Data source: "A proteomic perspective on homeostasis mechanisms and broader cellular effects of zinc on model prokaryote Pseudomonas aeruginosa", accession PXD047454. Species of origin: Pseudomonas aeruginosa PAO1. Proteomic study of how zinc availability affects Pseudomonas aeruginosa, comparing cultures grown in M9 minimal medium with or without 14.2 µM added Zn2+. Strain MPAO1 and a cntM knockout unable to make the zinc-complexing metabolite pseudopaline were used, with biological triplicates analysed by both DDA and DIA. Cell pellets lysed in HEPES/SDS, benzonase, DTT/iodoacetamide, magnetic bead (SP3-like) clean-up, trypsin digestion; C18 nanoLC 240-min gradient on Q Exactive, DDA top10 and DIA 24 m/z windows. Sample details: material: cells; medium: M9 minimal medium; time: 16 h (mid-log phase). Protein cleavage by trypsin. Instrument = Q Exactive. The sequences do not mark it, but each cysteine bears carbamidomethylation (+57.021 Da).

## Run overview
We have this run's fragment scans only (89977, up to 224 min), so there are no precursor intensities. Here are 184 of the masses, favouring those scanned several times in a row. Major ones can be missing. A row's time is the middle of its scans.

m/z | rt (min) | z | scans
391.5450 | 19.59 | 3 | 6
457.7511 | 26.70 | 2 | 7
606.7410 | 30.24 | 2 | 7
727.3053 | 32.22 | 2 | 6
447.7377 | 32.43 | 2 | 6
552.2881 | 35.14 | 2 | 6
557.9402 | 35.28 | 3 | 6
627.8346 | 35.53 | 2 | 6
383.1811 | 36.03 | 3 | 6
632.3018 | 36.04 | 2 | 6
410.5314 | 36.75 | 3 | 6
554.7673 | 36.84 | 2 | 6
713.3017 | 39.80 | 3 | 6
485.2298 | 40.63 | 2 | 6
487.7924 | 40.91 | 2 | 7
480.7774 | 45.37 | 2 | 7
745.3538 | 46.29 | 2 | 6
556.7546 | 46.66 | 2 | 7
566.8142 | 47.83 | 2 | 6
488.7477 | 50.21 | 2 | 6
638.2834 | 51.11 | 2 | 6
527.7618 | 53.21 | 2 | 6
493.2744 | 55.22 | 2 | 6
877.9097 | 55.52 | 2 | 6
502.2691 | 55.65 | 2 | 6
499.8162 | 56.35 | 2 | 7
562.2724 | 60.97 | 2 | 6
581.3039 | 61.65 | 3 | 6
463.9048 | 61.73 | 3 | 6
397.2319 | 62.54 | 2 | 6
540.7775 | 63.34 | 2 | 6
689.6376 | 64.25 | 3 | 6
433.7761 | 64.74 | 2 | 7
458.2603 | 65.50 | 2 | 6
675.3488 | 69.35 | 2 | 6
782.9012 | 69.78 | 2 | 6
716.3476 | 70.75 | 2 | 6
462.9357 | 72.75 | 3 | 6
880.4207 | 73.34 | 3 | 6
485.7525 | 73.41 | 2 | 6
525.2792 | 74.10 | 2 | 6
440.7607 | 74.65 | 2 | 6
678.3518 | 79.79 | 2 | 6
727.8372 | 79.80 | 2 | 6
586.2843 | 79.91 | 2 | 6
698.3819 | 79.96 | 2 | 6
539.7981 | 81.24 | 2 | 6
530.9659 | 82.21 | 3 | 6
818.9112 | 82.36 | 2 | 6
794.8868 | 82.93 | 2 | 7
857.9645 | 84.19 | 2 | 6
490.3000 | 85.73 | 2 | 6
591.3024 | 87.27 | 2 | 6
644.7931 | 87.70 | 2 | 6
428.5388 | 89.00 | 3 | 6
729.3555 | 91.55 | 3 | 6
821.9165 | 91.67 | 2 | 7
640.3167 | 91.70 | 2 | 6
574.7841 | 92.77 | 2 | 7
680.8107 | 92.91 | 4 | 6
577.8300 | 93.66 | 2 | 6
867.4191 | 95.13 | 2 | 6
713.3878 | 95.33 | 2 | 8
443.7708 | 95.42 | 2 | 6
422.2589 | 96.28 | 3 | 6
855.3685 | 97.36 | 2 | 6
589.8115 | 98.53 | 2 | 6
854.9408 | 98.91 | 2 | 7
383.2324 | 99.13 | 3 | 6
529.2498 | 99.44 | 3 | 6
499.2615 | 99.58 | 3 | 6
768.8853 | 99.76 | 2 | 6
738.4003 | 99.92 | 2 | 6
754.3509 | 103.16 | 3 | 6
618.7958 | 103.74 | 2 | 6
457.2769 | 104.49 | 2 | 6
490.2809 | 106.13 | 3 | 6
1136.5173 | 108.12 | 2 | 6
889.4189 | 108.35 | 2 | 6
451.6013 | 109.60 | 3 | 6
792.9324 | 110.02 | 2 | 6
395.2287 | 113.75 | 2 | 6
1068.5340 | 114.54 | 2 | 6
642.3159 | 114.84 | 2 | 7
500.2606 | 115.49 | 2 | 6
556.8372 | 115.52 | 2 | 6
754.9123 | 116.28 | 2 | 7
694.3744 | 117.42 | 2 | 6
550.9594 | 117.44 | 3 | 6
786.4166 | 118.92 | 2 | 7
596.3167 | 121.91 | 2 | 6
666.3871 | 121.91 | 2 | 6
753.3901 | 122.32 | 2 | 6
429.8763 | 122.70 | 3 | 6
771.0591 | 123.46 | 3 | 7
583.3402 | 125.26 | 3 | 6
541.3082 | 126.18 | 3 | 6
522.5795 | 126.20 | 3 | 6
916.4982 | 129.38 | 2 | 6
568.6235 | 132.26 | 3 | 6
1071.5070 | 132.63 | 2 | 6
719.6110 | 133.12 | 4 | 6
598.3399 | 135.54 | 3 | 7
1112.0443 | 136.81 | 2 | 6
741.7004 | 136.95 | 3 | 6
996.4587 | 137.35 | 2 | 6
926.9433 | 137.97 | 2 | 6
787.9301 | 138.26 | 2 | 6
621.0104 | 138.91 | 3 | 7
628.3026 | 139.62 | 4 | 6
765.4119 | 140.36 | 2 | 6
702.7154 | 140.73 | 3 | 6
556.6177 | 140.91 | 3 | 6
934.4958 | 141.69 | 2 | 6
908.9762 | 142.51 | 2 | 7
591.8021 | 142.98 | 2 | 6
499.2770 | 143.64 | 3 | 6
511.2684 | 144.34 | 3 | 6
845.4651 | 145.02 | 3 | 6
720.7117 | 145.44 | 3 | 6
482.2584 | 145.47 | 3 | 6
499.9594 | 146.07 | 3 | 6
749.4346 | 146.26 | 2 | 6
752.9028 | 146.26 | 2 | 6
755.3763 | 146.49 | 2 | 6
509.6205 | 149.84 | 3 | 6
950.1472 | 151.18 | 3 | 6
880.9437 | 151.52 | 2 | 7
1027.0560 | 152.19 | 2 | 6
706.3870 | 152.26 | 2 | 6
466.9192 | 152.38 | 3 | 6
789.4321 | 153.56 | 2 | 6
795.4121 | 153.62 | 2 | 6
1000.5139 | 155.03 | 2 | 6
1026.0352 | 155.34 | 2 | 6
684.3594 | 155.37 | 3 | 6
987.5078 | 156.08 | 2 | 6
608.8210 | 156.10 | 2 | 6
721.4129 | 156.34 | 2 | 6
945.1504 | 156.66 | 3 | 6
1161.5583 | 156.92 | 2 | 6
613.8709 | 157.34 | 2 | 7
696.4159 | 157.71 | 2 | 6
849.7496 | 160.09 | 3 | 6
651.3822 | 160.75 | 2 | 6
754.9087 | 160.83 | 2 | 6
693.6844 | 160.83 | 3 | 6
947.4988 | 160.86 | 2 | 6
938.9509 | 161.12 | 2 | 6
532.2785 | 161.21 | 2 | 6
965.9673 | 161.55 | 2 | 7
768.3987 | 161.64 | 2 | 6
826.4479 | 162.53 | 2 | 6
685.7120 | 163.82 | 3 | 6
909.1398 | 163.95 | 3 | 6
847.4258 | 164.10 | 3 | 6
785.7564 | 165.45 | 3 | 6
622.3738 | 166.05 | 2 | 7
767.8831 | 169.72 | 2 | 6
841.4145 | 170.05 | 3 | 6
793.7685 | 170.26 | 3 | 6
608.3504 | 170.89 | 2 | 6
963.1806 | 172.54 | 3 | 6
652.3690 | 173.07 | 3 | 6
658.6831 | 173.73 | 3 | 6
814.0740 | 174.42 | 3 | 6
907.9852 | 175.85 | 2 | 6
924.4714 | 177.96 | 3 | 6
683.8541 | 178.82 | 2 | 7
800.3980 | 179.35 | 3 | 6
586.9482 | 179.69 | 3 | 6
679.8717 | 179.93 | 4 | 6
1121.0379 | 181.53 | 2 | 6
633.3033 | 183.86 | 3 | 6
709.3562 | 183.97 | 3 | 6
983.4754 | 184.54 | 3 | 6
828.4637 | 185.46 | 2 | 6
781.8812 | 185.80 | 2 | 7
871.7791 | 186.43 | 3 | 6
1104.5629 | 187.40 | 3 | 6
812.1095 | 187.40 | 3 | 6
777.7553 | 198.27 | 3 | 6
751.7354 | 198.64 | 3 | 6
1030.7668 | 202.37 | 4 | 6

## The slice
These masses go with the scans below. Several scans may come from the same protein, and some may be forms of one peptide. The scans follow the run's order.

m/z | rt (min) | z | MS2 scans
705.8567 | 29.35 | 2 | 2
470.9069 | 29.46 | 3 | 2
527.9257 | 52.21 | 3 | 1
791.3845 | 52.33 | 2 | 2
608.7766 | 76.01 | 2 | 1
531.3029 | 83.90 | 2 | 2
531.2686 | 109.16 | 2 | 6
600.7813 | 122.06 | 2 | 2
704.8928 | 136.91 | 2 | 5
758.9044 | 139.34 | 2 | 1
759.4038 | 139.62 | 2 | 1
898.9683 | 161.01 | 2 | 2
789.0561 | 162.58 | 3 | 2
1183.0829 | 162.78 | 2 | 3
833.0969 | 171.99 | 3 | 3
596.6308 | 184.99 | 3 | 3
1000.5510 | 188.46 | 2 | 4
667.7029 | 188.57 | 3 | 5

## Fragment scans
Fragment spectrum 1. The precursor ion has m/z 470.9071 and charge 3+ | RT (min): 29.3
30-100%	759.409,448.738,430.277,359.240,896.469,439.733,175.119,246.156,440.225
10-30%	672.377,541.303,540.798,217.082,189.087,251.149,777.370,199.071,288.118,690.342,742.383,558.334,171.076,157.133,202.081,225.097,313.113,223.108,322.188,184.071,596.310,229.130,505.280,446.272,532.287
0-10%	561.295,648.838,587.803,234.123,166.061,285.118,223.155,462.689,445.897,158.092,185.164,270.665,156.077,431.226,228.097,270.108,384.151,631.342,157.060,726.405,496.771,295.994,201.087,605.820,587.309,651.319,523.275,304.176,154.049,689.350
Candidate: GGSEAIHSNQAIAR (confidence 99%)
Matched peaks:
759.409 y7
448.738 y8++
430.277 y4
359.240 y3
896.469 y8
439.733 y8-H2O++
175.119 y1
246.156 y2
440.225 y8-NH3++
672.377 y6
541.303 y5-NH3
540.798 y10++
217.082 internal SE
189.087 internal SE-CO
251.149 internal IH
199.071 internal SE-H2O
288.118 internal SEA
742.383 y7-NH3
558.334 y5
202.081 b3
225.097 internal HS
313.113 b4-H2O
322.188 internal AIH
184.071 b3-H2O
596.310 y11-H2O++
229.130 y2-NH3
505.280 y9++
532.287 y10-NH3++
648.838 y12++
223.155 internal IH-CO
158.092 y1-NH3
270.108 internal SEA-H2O
384.151 b5-H2O
496.771 y9-NH3++
201.087 internal EA

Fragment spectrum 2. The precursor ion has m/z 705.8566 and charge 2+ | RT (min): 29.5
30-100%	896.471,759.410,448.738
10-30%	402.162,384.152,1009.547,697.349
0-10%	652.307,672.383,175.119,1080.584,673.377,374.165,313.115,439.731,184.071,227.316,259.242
The same neutral mass as scan 1, in a different charge state and at about the same time. Recurring here: scan 1's y1, y6, y7, y8 and y8++.
Candidate: GGSEAIHSNQAIAR (confidence 90%)
Matched peaks:
896.471 y8
759.410 y7
448.738 y8++
402.162 b5
384.152 b5-H2O
1009.547 y9
697.349 precursor-NH3++
652.307 b7
672.383 y6
175.119 y1
1080.584 y10
374.165 a5
313.115 b4-H2O
439.731 y8-H2O++
184.071 b3-H2O

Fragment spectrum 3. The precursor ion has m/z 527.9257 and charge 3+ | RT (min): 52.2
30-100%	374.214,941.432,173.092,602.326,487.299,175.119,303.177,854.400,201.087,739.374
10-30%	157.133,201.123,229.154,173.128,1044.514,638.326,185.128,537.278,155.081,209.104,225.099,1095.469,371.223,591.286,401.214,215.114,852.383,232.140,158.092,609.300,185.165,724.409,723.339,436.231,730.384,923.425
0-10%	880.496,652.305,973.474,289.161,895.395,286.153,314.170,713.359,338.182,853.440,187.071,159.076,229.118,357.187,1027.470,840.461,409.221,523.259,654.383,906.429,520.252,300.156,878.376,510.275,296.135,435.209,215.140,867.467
Candidate: AELSHANEQDLAAGR (confidence 99%)
Matched peaks:
374.214 y4
173.092 a2
602.326 y6
487.299 y5
175.119 y1
303.177 y3
201.087 b2
157.133 internal LA-CO
1044.514 y10
185.128 internal LA
209.104 internal HA
225.099 internal SH
1095.469 b10
591.286 y11++
215.114 y2-NH3
852.383 b8
232.140 y2
158.092 y1-NH3
609.300 b6
723.339 b7
730.384 y7
973.474 y9
286.153 y3-NH3
314.170 b3
713.359 y7-NH3
338.182 internal LSH
229.118 internal DL
357.187 y4-NH3
1027.470 y10-NH3
409.221 internal LSHA
520.252 b5-H2O
300.156 internal DLA
296.135 internal SHA
Probable co-eluting peptide: ISDTTTFGGR, charge 2, m/z 527.76; its peaks: b2 201.123, y3 289.161, y4 436.231, y5 537.278, y6 638.326, y7 739.374, y8 854.400, y9 941.432

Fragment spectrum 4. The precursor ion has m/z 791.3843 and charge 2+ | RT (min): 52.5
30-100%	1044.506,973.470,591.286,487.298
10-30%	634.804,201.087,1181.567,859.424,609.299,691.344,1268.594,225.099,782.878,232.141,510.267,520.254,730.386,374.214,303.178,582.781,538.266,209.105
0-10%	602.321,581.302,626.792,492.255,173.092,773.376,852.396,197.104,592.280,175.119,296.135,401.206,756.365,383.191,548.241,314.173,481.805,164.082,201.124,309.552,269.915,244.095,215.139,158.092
The same neutral mass as scan 3, in a different charge state and at about the same time. Recurring here: scan 3's y3, y4, y5, y6, y7, y9, y10 and y11++.
Candidate: AELSHANEQDLAAGR (confidence 99%)
Matched peaks:
1044.506 y10
973.470 y9
591.286 y11++
487.298 y5
634.804 y12++
201.087 b2
1181.567 y11
859.424 y8
609.299 b6
691.344 y13++
1268.594 y12
225.099 internal SH
782.878 precursor-NH3++
232.141 y2
510.267 a5
520.254 b5-H2O
730.386 y7
374.214 y4
303.178 y3
582.781 y11-NH3++
538.266 b5
209.105 internal HA
602.321 y6
581.302 a6
173.092 a2
197.104 internal SH-CO
175.119 y1
296.135 internal SHA
401.206 b4
383.191 b4-H2O
548.241 b10++
314.173 b3
201.124 internal LS
244.095 internal NE
158.092 y1-NH3

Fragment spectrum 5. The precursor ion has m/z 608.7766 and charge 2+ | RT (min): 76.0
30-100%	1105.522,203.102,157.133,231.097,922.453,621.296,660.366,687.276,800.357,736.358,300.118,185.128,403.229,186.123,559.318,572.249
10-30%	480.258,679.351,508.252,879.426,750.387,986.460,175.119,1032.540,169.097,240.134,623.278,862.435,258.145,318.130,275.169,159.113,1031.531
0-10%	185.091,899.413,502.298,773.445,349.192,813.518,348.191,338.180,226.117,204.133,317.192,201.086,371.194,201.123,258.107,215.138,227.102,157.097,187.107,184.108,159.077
Candidate: TESVLDYM[Oxidation]SR (confidence 99%)
Matched peaks:
203.102 a2
231.097 b2
687.276 y5
800.357 y6
736.358 y6-CH4SO
300.118 b3-H2O
572.249 y4
508.252 y4-CH4SO
986.460 y8
175.119 y1
623.278 y5-CH4SO
318.130 b3

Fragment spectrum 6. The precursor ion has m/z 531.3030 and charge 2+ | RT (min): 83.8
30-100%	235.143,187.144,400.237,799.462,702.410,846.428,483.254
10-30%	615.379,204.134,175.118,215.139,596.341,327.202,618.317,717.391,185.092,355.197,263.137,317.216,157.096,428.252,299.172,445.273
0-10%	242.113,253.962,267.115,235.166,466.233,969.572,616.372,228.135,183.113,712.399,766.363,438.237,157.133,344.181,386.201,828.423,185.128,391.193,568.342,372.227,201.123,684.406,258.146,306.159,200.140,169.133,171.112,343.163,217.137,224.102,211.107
Candidate: YVPSGIQIGK (confidence 99%)
Matched peaks:
235.143 a2
400.237 y8++
799.462 y8
702.410 y7
483.254 internal PSGIQ
615.379 y6
204.134 y2
596.341 internal PSGIQI
185.092 internal PS
355.197 internal PSGI
263.137 b2
317.216 y3
157.096 internal PS-CO
428.252 y4-NH3
299.172 internal GIQ
445.273 y4
242.113 internal PSG
386.201 internal SGIQ
684.406 y7-H2O
171.112 internal GI
224.102 internal PSG-H2O

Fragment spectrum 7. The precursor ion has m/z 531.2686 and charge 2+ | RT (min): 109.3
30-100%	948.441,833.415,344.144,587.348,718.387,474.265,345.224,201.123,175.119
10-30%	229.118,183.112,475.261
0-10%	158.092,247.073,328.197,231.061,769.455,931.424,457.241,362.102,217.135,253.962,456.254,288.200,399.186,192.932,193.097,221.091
Candidate: IDDMIEGLR (confidence 99%)
Matched peaks:
948.441 y8
833.415 y7
344.144 b3
587.348 y5
718.387 y6
474.265 y4
345.224 y3
201.123 a2
175.119 y1
229.118 b2
158.092 y1-NH3
247.073 internal DM
328.197 y3-NH3
231.061 internal DD
931.424 y8-NH3
457.241 y4-NH3
362.102 internal DDM
456.254 y4-H2O
288.200 y2

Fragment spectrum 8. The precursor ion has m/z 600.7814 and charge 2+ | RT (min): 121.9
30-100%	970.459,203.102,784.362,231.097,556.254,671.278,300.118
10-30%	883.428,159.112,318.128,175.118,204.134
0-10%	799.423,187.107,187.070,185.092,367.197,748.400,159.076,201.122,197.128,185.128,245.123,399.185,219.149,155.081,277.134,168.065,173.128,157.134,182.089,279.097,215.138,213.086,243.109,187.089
Compared with scan 5, this peptide measures about 15.99 Da lighter. The peaks in common include scan 5's b2, b3 and y1. Shifted by that mass: that scan's y4 to 556.254, y5 to 671.278, y6 to 784.362, y8 to 970.459.
Candidate: TESVLDYMSR (confidence 99%)
Matched peaks:
970.459 y8
203.102 a2
784.362 y6
231.097 b2
556.254 y4
671.278 y5
300.118 b3-H2O
883.428 y7
159.112 internal SV-CO
318.128 b3
175.118 y1
187.107 internal SV
245.123 y2-NH3
399.185 b4-H2O
279.097 internal DY
213.086 b2-H2O

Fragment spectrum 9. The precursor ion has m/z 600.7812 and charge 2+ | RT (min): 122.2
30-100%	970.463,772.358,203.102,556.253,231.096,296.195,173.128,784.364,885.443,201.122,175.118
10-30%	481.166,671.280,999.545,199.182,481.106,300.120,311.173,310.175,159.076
Same precursor as scan 8 and at about the same time. The peaks in common include that scan's b2, y1, y4, y5, y6 and y8.
Candidate: TESVLDYMSR (confidence 99%)
Matched peaks:
970.463 y8
203.102 a2
556.253 y4
231.096 b2
784.364 y6
175.118 y1
671.280 y5
300.120 b3-H2O

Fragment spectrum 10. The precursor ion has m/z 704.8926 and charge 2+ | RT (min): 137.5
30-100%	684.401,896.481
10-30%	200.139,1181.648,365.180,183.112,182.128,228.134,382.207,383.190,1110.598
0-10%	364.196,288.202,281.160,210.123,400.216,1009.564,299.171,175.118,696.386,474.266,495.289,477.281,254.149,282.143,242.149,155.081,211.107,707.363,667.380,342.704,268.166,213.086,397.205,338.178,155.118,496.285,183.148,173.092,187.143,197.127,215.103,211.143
Candidate: QVATLPDPIGEIR (confidence 99%)
Matched peaks:
684.401 y6
896.481 y8
200.139 a2
1181.648 y11
228.134 b2
382.207 b4-H2O
383.190 b4-NH3
288.202 y2
281.160 b3-H2O
210.123 b2-H2O
400.216 b4
1009.564 y9
299.171 b3
175.118 y1
474.266 y4
495.289 b5-H2O
282.143 b3-NH3
155.081 internal AT-H2O
211.107 b2-NH3
707.363 b7-H2O
667.380 y6-NH3
342.704 y6++
268.166 internal PIG
213.086 internal PD
397.205 internal PIGE
183.148 internal LP-CO
173.092 internal AT
211.143 internal LP

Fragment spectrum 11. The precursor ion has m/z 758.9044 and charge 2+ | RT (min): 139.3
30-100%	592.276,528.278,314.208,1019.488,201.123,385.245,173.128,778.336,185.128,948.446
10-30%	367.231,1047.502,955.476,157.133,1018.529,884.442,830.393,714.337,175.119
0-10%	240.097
Candidate: SILAIAGLGEPGM[Oxidation]SGK (confidence 90%)
Matched peaks:
592.276 y6
528.278 y6-CH4SO
314.208 b3
1019.488 y11
201.123 b2
385.245 b4
173.128 a2
778.336 y8
185.128 internal LA
948.446 y10
367.231 b4-H2O
157.133 internal LA-CO
884.442 y10-CH4SO
714.337 y8-CH4SO

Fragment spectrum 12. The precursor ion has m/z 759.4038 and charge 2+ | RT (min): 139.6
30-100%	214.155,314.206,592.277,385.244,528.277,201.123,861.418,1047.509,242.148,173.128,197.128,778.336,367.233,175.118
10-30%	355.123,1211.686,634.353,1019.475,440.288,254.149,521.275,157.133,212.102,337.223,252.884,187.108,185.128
Candidate: SILAIAGLGEPGM[Oxidation]SGK via the M+1 peak (confidence 85%)
Matched peaks:
314.206 b3
592.277 y6
385.244 b4
528.277 y6-CH4SO
201.123 b2
242.148 internal IAG
173.128 a2
778.336 y8
367.233 b4-H2O
1019.475 y11
157.133 internal LA-CO
187.108 y2-NH3
185.128 internal LA

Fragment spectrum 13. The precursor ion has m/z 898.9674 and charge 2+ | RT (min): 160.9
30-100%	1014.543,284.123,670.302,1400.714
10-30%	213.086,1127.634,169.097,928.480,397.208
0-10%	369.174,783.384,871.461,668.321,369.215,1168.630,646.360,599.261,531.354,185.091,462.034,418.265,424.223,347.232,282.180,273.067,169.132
Candidate: DPALSDALPAAEDIASIK (confidence 99%)
Matched peaks:
1014.543 y10
284.123 b3
670.302 b7
1400.714 y14
213.086 b2
1127.634 y11
169.097 internal PA
397.208 b4
369.174 internal PAAE
783.384 b8
369.215 a4
599.261 b6
531.354 y5
185.091 a2
418.265 y4
347.232 y3
282.180 internal PAL

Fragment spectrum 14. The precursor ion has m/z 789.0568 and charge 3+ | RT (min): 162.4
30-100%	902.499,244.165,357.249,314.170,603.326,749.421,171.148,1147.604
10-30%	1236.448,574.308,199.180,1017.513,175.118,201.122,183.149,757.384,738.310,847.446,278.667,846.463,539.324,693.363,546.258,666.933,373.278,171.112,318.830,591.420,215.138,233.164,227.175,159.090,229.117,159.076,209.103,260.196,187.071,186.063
Candidate: VVDLQSGTFSDAQDPLGYDPLK (confidence 60%)
Matched peaks:
902.499 y8
357.249 y3
314.170 b3
171.148 a2
546.258 internal PLGYD
260.196 y2

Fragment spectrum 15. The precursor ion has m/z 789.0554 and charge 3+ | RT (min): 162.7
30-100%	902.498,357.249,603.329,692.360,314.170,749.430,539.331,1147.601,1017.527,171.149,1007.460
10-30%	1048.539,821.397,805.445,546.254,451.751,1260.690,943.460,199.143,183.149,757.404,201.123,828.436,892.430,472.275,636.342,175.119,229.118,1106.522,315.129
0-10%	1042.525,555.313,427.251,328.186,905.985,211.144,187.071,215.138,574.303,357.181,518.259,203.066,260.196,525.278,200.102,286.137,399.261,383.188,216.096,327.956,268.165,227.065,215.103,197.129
Candidate: VVDLQSGTFSDAQDPLGYDPLK (confidence 99%)
Matched peaks:
902.498 y8
357.249 y3
692.360 y6
314.170 b3
1017.527 y9
171.149 a2
805.445 y7
546.254 internal PLGYD
451.751 y8++
199.143 b2
183.149 internal PL-CO
201.123 internal DL-CO
472.275 y4
229.118 internal DL
315.129 internal DAQ
555.313 b5
427.251 b4
328.186 internal VDL
211.144 internal PL
187.071 internal DA
203.066 internal SD
260.196 y2
200.102 internal AQ
399.261 a4
216.096 internal QS
268.165 internal PLG
215.103 internal VD
Probable co-eluting peptide: GITNLHIPSDVIVDASMPAM[Oxidation]IR, charge 3, m/z 789.41; its peaks: y1 175.119, y5 603.329, b6 636.342, b7 749.430, y7 821.397, y8 892.430, y9 1007.460, b10 1048.539, b11 1147.601, b12 1260.690

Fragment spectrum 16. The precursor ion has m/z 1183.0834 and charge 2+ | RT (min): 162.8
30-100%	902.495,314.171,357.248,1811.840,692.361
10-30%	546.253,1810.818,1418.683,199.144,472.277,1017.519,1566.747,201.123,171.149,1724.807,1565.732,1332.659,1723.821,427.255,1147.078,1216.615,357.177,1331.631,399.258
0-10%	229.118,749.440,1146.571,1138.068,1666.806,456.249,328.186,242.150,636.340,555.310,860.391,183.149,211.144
The same neutral mass as scan 15, at another charge and at about the same time. Recurring here: scan 15's b3, b4, b5, y3, y4, y6, y8 and y9.
Candidate: VVDLQSGTFSDAQDPLGYDPLK (confidence 99%)
Matched peaks:
902.495 y8
314.171 b3
357.248 y3
692.361 y6
546.253 internal PLGYD
1810.818 y17
1418.683 y13
199.144 b2
472.277 y4
1017.519 y9
1566.747 y14 isotope
201.123 internal DL-CO
171.149 a2
1565.732 y14
1723.821 y16
427.255 b4
1216.615 y11
357.177 internal DLQ
1331.631 y12
399.258 a4
229.118 internal DL
1666.806 y15
328.186 internal VDL
242.150 internal LQ
555.310 b5
183.149 internal PL-CO
211.144 internal PL

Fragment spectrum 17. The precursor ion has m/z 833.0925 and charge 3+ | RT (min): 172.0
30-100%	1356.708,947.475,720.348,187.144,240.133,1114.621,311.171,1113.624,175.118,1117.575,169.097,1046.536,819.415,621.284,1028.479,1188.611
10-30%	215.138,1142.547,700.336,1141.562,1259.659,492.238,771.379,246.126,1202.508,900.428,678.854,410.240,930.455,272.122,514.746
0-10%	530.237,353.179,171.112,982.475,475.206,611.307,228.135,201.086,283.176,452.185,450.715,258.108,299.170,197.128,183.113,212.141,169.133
Candidate: CIQQGLAEAGLPAAAVQVVETTDR (confidence 99%)
Matched peaks:
1356.708 y13
947.475 y8
720.348 y6
240.133 internal PAA
311.171 internal PAAA
175.118 y1
1117.575 y10
169.097 internal PA
1046.536 y9
819.415 y7
621.284 y5
1028.479 b10
1188.611 y11
700.336 b6
1141.562 b11
1259.659 y12
492.238 y4
771.379 b7
246.126 a2
900.428 b8
678.854 y13++
410.240 internal PAAAV
930.455 y8-NH3
272.122 internal AEA
530.237 b4
171.112 internal GL
475.206 y4-NH3
228.135 internal VQ
201.086 internal AE
258.108 internal EAG
299.170 internal QGL

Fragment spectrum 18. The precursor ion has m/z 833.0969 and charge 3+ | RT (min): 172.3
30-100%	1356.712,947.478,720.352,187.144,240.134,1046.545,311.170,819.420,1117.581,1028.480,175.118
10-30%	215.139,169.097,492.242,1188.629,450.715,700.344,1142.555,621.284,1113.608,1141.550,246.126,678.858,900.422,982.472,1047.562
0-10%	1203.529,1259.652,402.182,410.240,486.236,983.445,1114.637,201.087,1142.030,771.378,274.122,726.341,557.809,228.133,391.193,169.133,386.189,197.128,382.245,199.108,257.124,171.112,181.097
The same precursor as scan 17 and at about the same time. Shared peaks include that scan's y7, y8, y9, y10, y11, y12, y13 and y13++.
Candidate: CIQQGLAEAGLPAAAVQVVETTDR (confidence 99%)
Matched peaks:
1356.712 y13
947.478 y8
720.352 y6
240.134 internal PAA
1046.545 y9
311.170 internal PAAA
819.420 y7
1117.581 y10
1028.480 b10
175.118 y1
169.097 internal PA
492.242 y4
1188.629 y11
700.344 b6
621.284 y5
246.126 a2
678.858 y13++
900.422 b8
1259.652 y12
402.182 b3
410.240 internal PAAAV
201.087 internal AE
771.378 b7
274.122 b2
228.133 internal VQ
391.193 y3
257.124 internal QQ
171.112 internal GL

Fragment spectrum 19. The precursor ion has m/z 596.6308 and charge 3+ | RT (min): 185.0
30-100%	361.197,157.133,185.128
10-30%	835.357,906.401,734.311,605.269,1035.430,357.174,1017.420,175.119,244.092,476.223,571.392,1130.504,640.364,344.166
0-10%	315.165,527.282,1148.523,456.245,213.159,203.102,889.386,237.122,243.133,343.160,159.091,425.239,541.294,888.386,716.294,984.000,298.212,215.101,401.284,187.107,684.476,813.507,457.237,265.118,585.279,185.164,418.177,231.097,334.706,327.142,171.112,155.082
Candidate: ALLGADVLEATEEDWR (confidence 99%)
Matched peaks:
361.197 y2
157.133 a2
185.128 b2
835.357 y6
906.401 y7
734.311 y5
605.269 y4
1035.430 y8
357.174 internal LGAD
1017.420 y8-H2O
175.119 y1
244.092 internal GAD
476.223 y3
1130.504 y9-H2O
640.364 b7
344.166 y2-NH3
1148.523 y9
213.159 internal VL
203.102 internal TE-CO
243.133 internal LE
343.160 internal GADV
159.091 Imm-W
541.294 b6
888.386 y7-H2O
716.294 y5-H2O
298.212 b3
215.101 internal DV
187.107 internal DV-CO
185.164 internal VL-CO
418.177 y6++
231.097 internal TE
171.112 internal LG

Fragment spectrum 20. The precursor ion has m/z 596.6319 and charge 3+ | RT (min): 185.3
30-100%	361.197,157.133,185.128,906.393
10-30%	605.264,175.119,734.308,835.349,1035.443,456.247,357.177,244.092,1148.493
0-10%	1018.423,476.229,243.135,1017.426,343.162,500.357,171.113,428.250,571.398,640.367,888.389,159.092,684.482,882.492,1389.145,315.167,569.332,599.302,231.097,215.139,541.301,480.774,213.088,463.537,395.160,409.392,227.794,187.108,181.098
Same precursor as scan 19 and at about the same time. Shared peaks include that scan's y1, y2, y3, y4, y5, y6, y7 and y8.
Candidate: ALLGADVLEATEEDWR (confidence 99%)
Matched peaks:
361.197 y2
157.133 a2
185.128 b2
906.393 y7
605.264 y4
175.119 y1
734.308 y5
835.349 y6
1035.443 y8
357.177 internal LGAD
244.092 internal GAD
1018.423 y8-NH3
476.229 y3
243.135 internal LE
1017.426 y8-H2O
343.162 internal GADV
171.113 internal LG
640.367 b7
888.389 y7-H2O
159.092 Imm-W
882.492 b9
231.097 internal TE
215.139 internal LE-CO
541.301 b6
213.088 internal TE-H2O

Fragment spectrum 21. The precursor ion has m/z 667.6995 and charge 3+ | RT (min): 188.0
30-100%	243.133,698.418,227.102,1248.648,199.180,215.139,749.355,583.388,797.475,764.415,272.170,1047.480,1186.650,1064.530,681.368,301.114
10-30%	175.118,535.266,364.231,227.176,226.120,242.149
Candidate: AAVGALISMPEYVDVIVPR via the M+1 peak (confidence 90%)
Matched peaks:
698.418 y6
583.388 y5
797.475 y7
272.170 y2
1186.650 y10
175.118 y1
242.149 b3

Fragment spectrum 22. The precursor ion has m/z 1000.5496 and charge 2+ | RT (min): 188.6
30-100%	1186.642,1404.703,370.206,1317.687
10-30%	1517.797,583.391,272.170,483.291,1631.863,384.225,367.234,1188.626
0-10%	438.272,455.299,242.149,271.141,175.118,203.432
Candidate: AAVGALISMPEYVDVIVPR (confidence 99%)
Matched peaks:
1186.642 y10
1404.703 y12
370.206 b5
1317.687 y11
1517.797 y13
583.391 y5
272.170 y2
483.291 b6
455.299 a6
242.149 b3
175.118 y1

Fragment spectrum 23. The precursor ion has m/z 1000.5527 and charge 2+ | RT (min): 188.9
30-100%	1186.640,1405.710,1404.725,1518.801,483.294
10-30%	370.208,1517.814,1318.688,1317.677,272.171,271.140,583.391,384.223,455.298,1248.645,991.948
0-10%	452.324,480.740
Same precursor as scan 22 and at about the same time. Shared peaks include that scan's b5, b6, y2, y5, y10, y11, y12 and y13.
Candidate: AAVGALISMPEYVDVIVPR (confidence 90%)
Matched peaks:
1186.640 y10
1404.725 y12
483.294 b6
370.208 b5
1517.814 y13
1318.688 y11 isotope
1317.677 y11
272.171 y2
583.391 y5
455.298 a6

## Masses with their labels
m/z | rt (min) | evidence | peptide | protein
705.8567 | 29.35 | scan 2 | GGSEAIHSNQAIAR | proA
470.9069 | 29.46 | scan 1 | GGSEAIHSNQAIAR | proA
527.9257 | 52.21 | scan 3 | AELSHANEQDLAAGR | proA
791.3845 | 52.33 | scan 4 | AELSHANEQDLAAGR | proA
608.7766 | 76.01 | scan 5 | TESVLDYM[Oxidation]SR | proA
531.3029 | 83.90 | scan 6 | YVPSGIQIGK | proA
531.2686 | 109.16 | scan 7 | IDDMIEGLR | proA
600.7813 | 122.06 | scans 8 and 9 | TESVLDYMSR | proA
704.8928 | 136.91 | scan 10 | QVATLPDPIGEIR | proA
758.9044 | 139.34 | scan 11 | SILAIAGLGEPGM[Oxidation]SGK | nqrC
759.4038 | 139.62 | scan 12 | SILAIAGLGEPGM[Oxidation]SGK via the M+1 peak | nqrC
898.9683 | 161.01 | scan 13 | DPALSDALPAAEDIASIK | nqrC
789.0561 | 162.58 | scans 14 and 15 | VVDLQSGTFSDAQDPLGYDPLK | nqrC
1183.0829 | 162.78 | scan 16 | VVDLQSGTFSDAQDPLGYDPLK | nqrC
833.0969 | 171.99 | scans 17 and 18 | CIQQGLAEAGLPAAAVQVVETTDR | proA
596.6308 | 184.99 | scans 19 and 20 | ALLGADVLEATEEDWR | proA
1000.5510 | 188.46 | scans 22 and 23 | AAVGALISMPEYVDVIVPR | proA
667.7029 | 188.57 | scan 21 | AAVGALISMPEYVDVIVPR via the M+1 peak | proA

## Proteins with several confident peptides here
- Scans 1, 2, 3, 4, 5, 6, 7, 8, 9, 10, 17, 18, 19, 20, 21, 22 and 23: 9 peptides of Gamma-glutamyl phosphate reductase (proA, Q9HX20). These scans cover residues 2-11, 47-61, 80-101, 105-114, 151-207 and 299-314 of its 421 residues.
- Scans 11, 12, 13, 15 and 16: 3 peptides of Na(+)-translocating NADH-quinone reductase subunit C (nqrC, Q9HZK8). These scans cover residues 47-62, 76-97 and 101-118 of its 261 residues. Scan 14 may belong here too.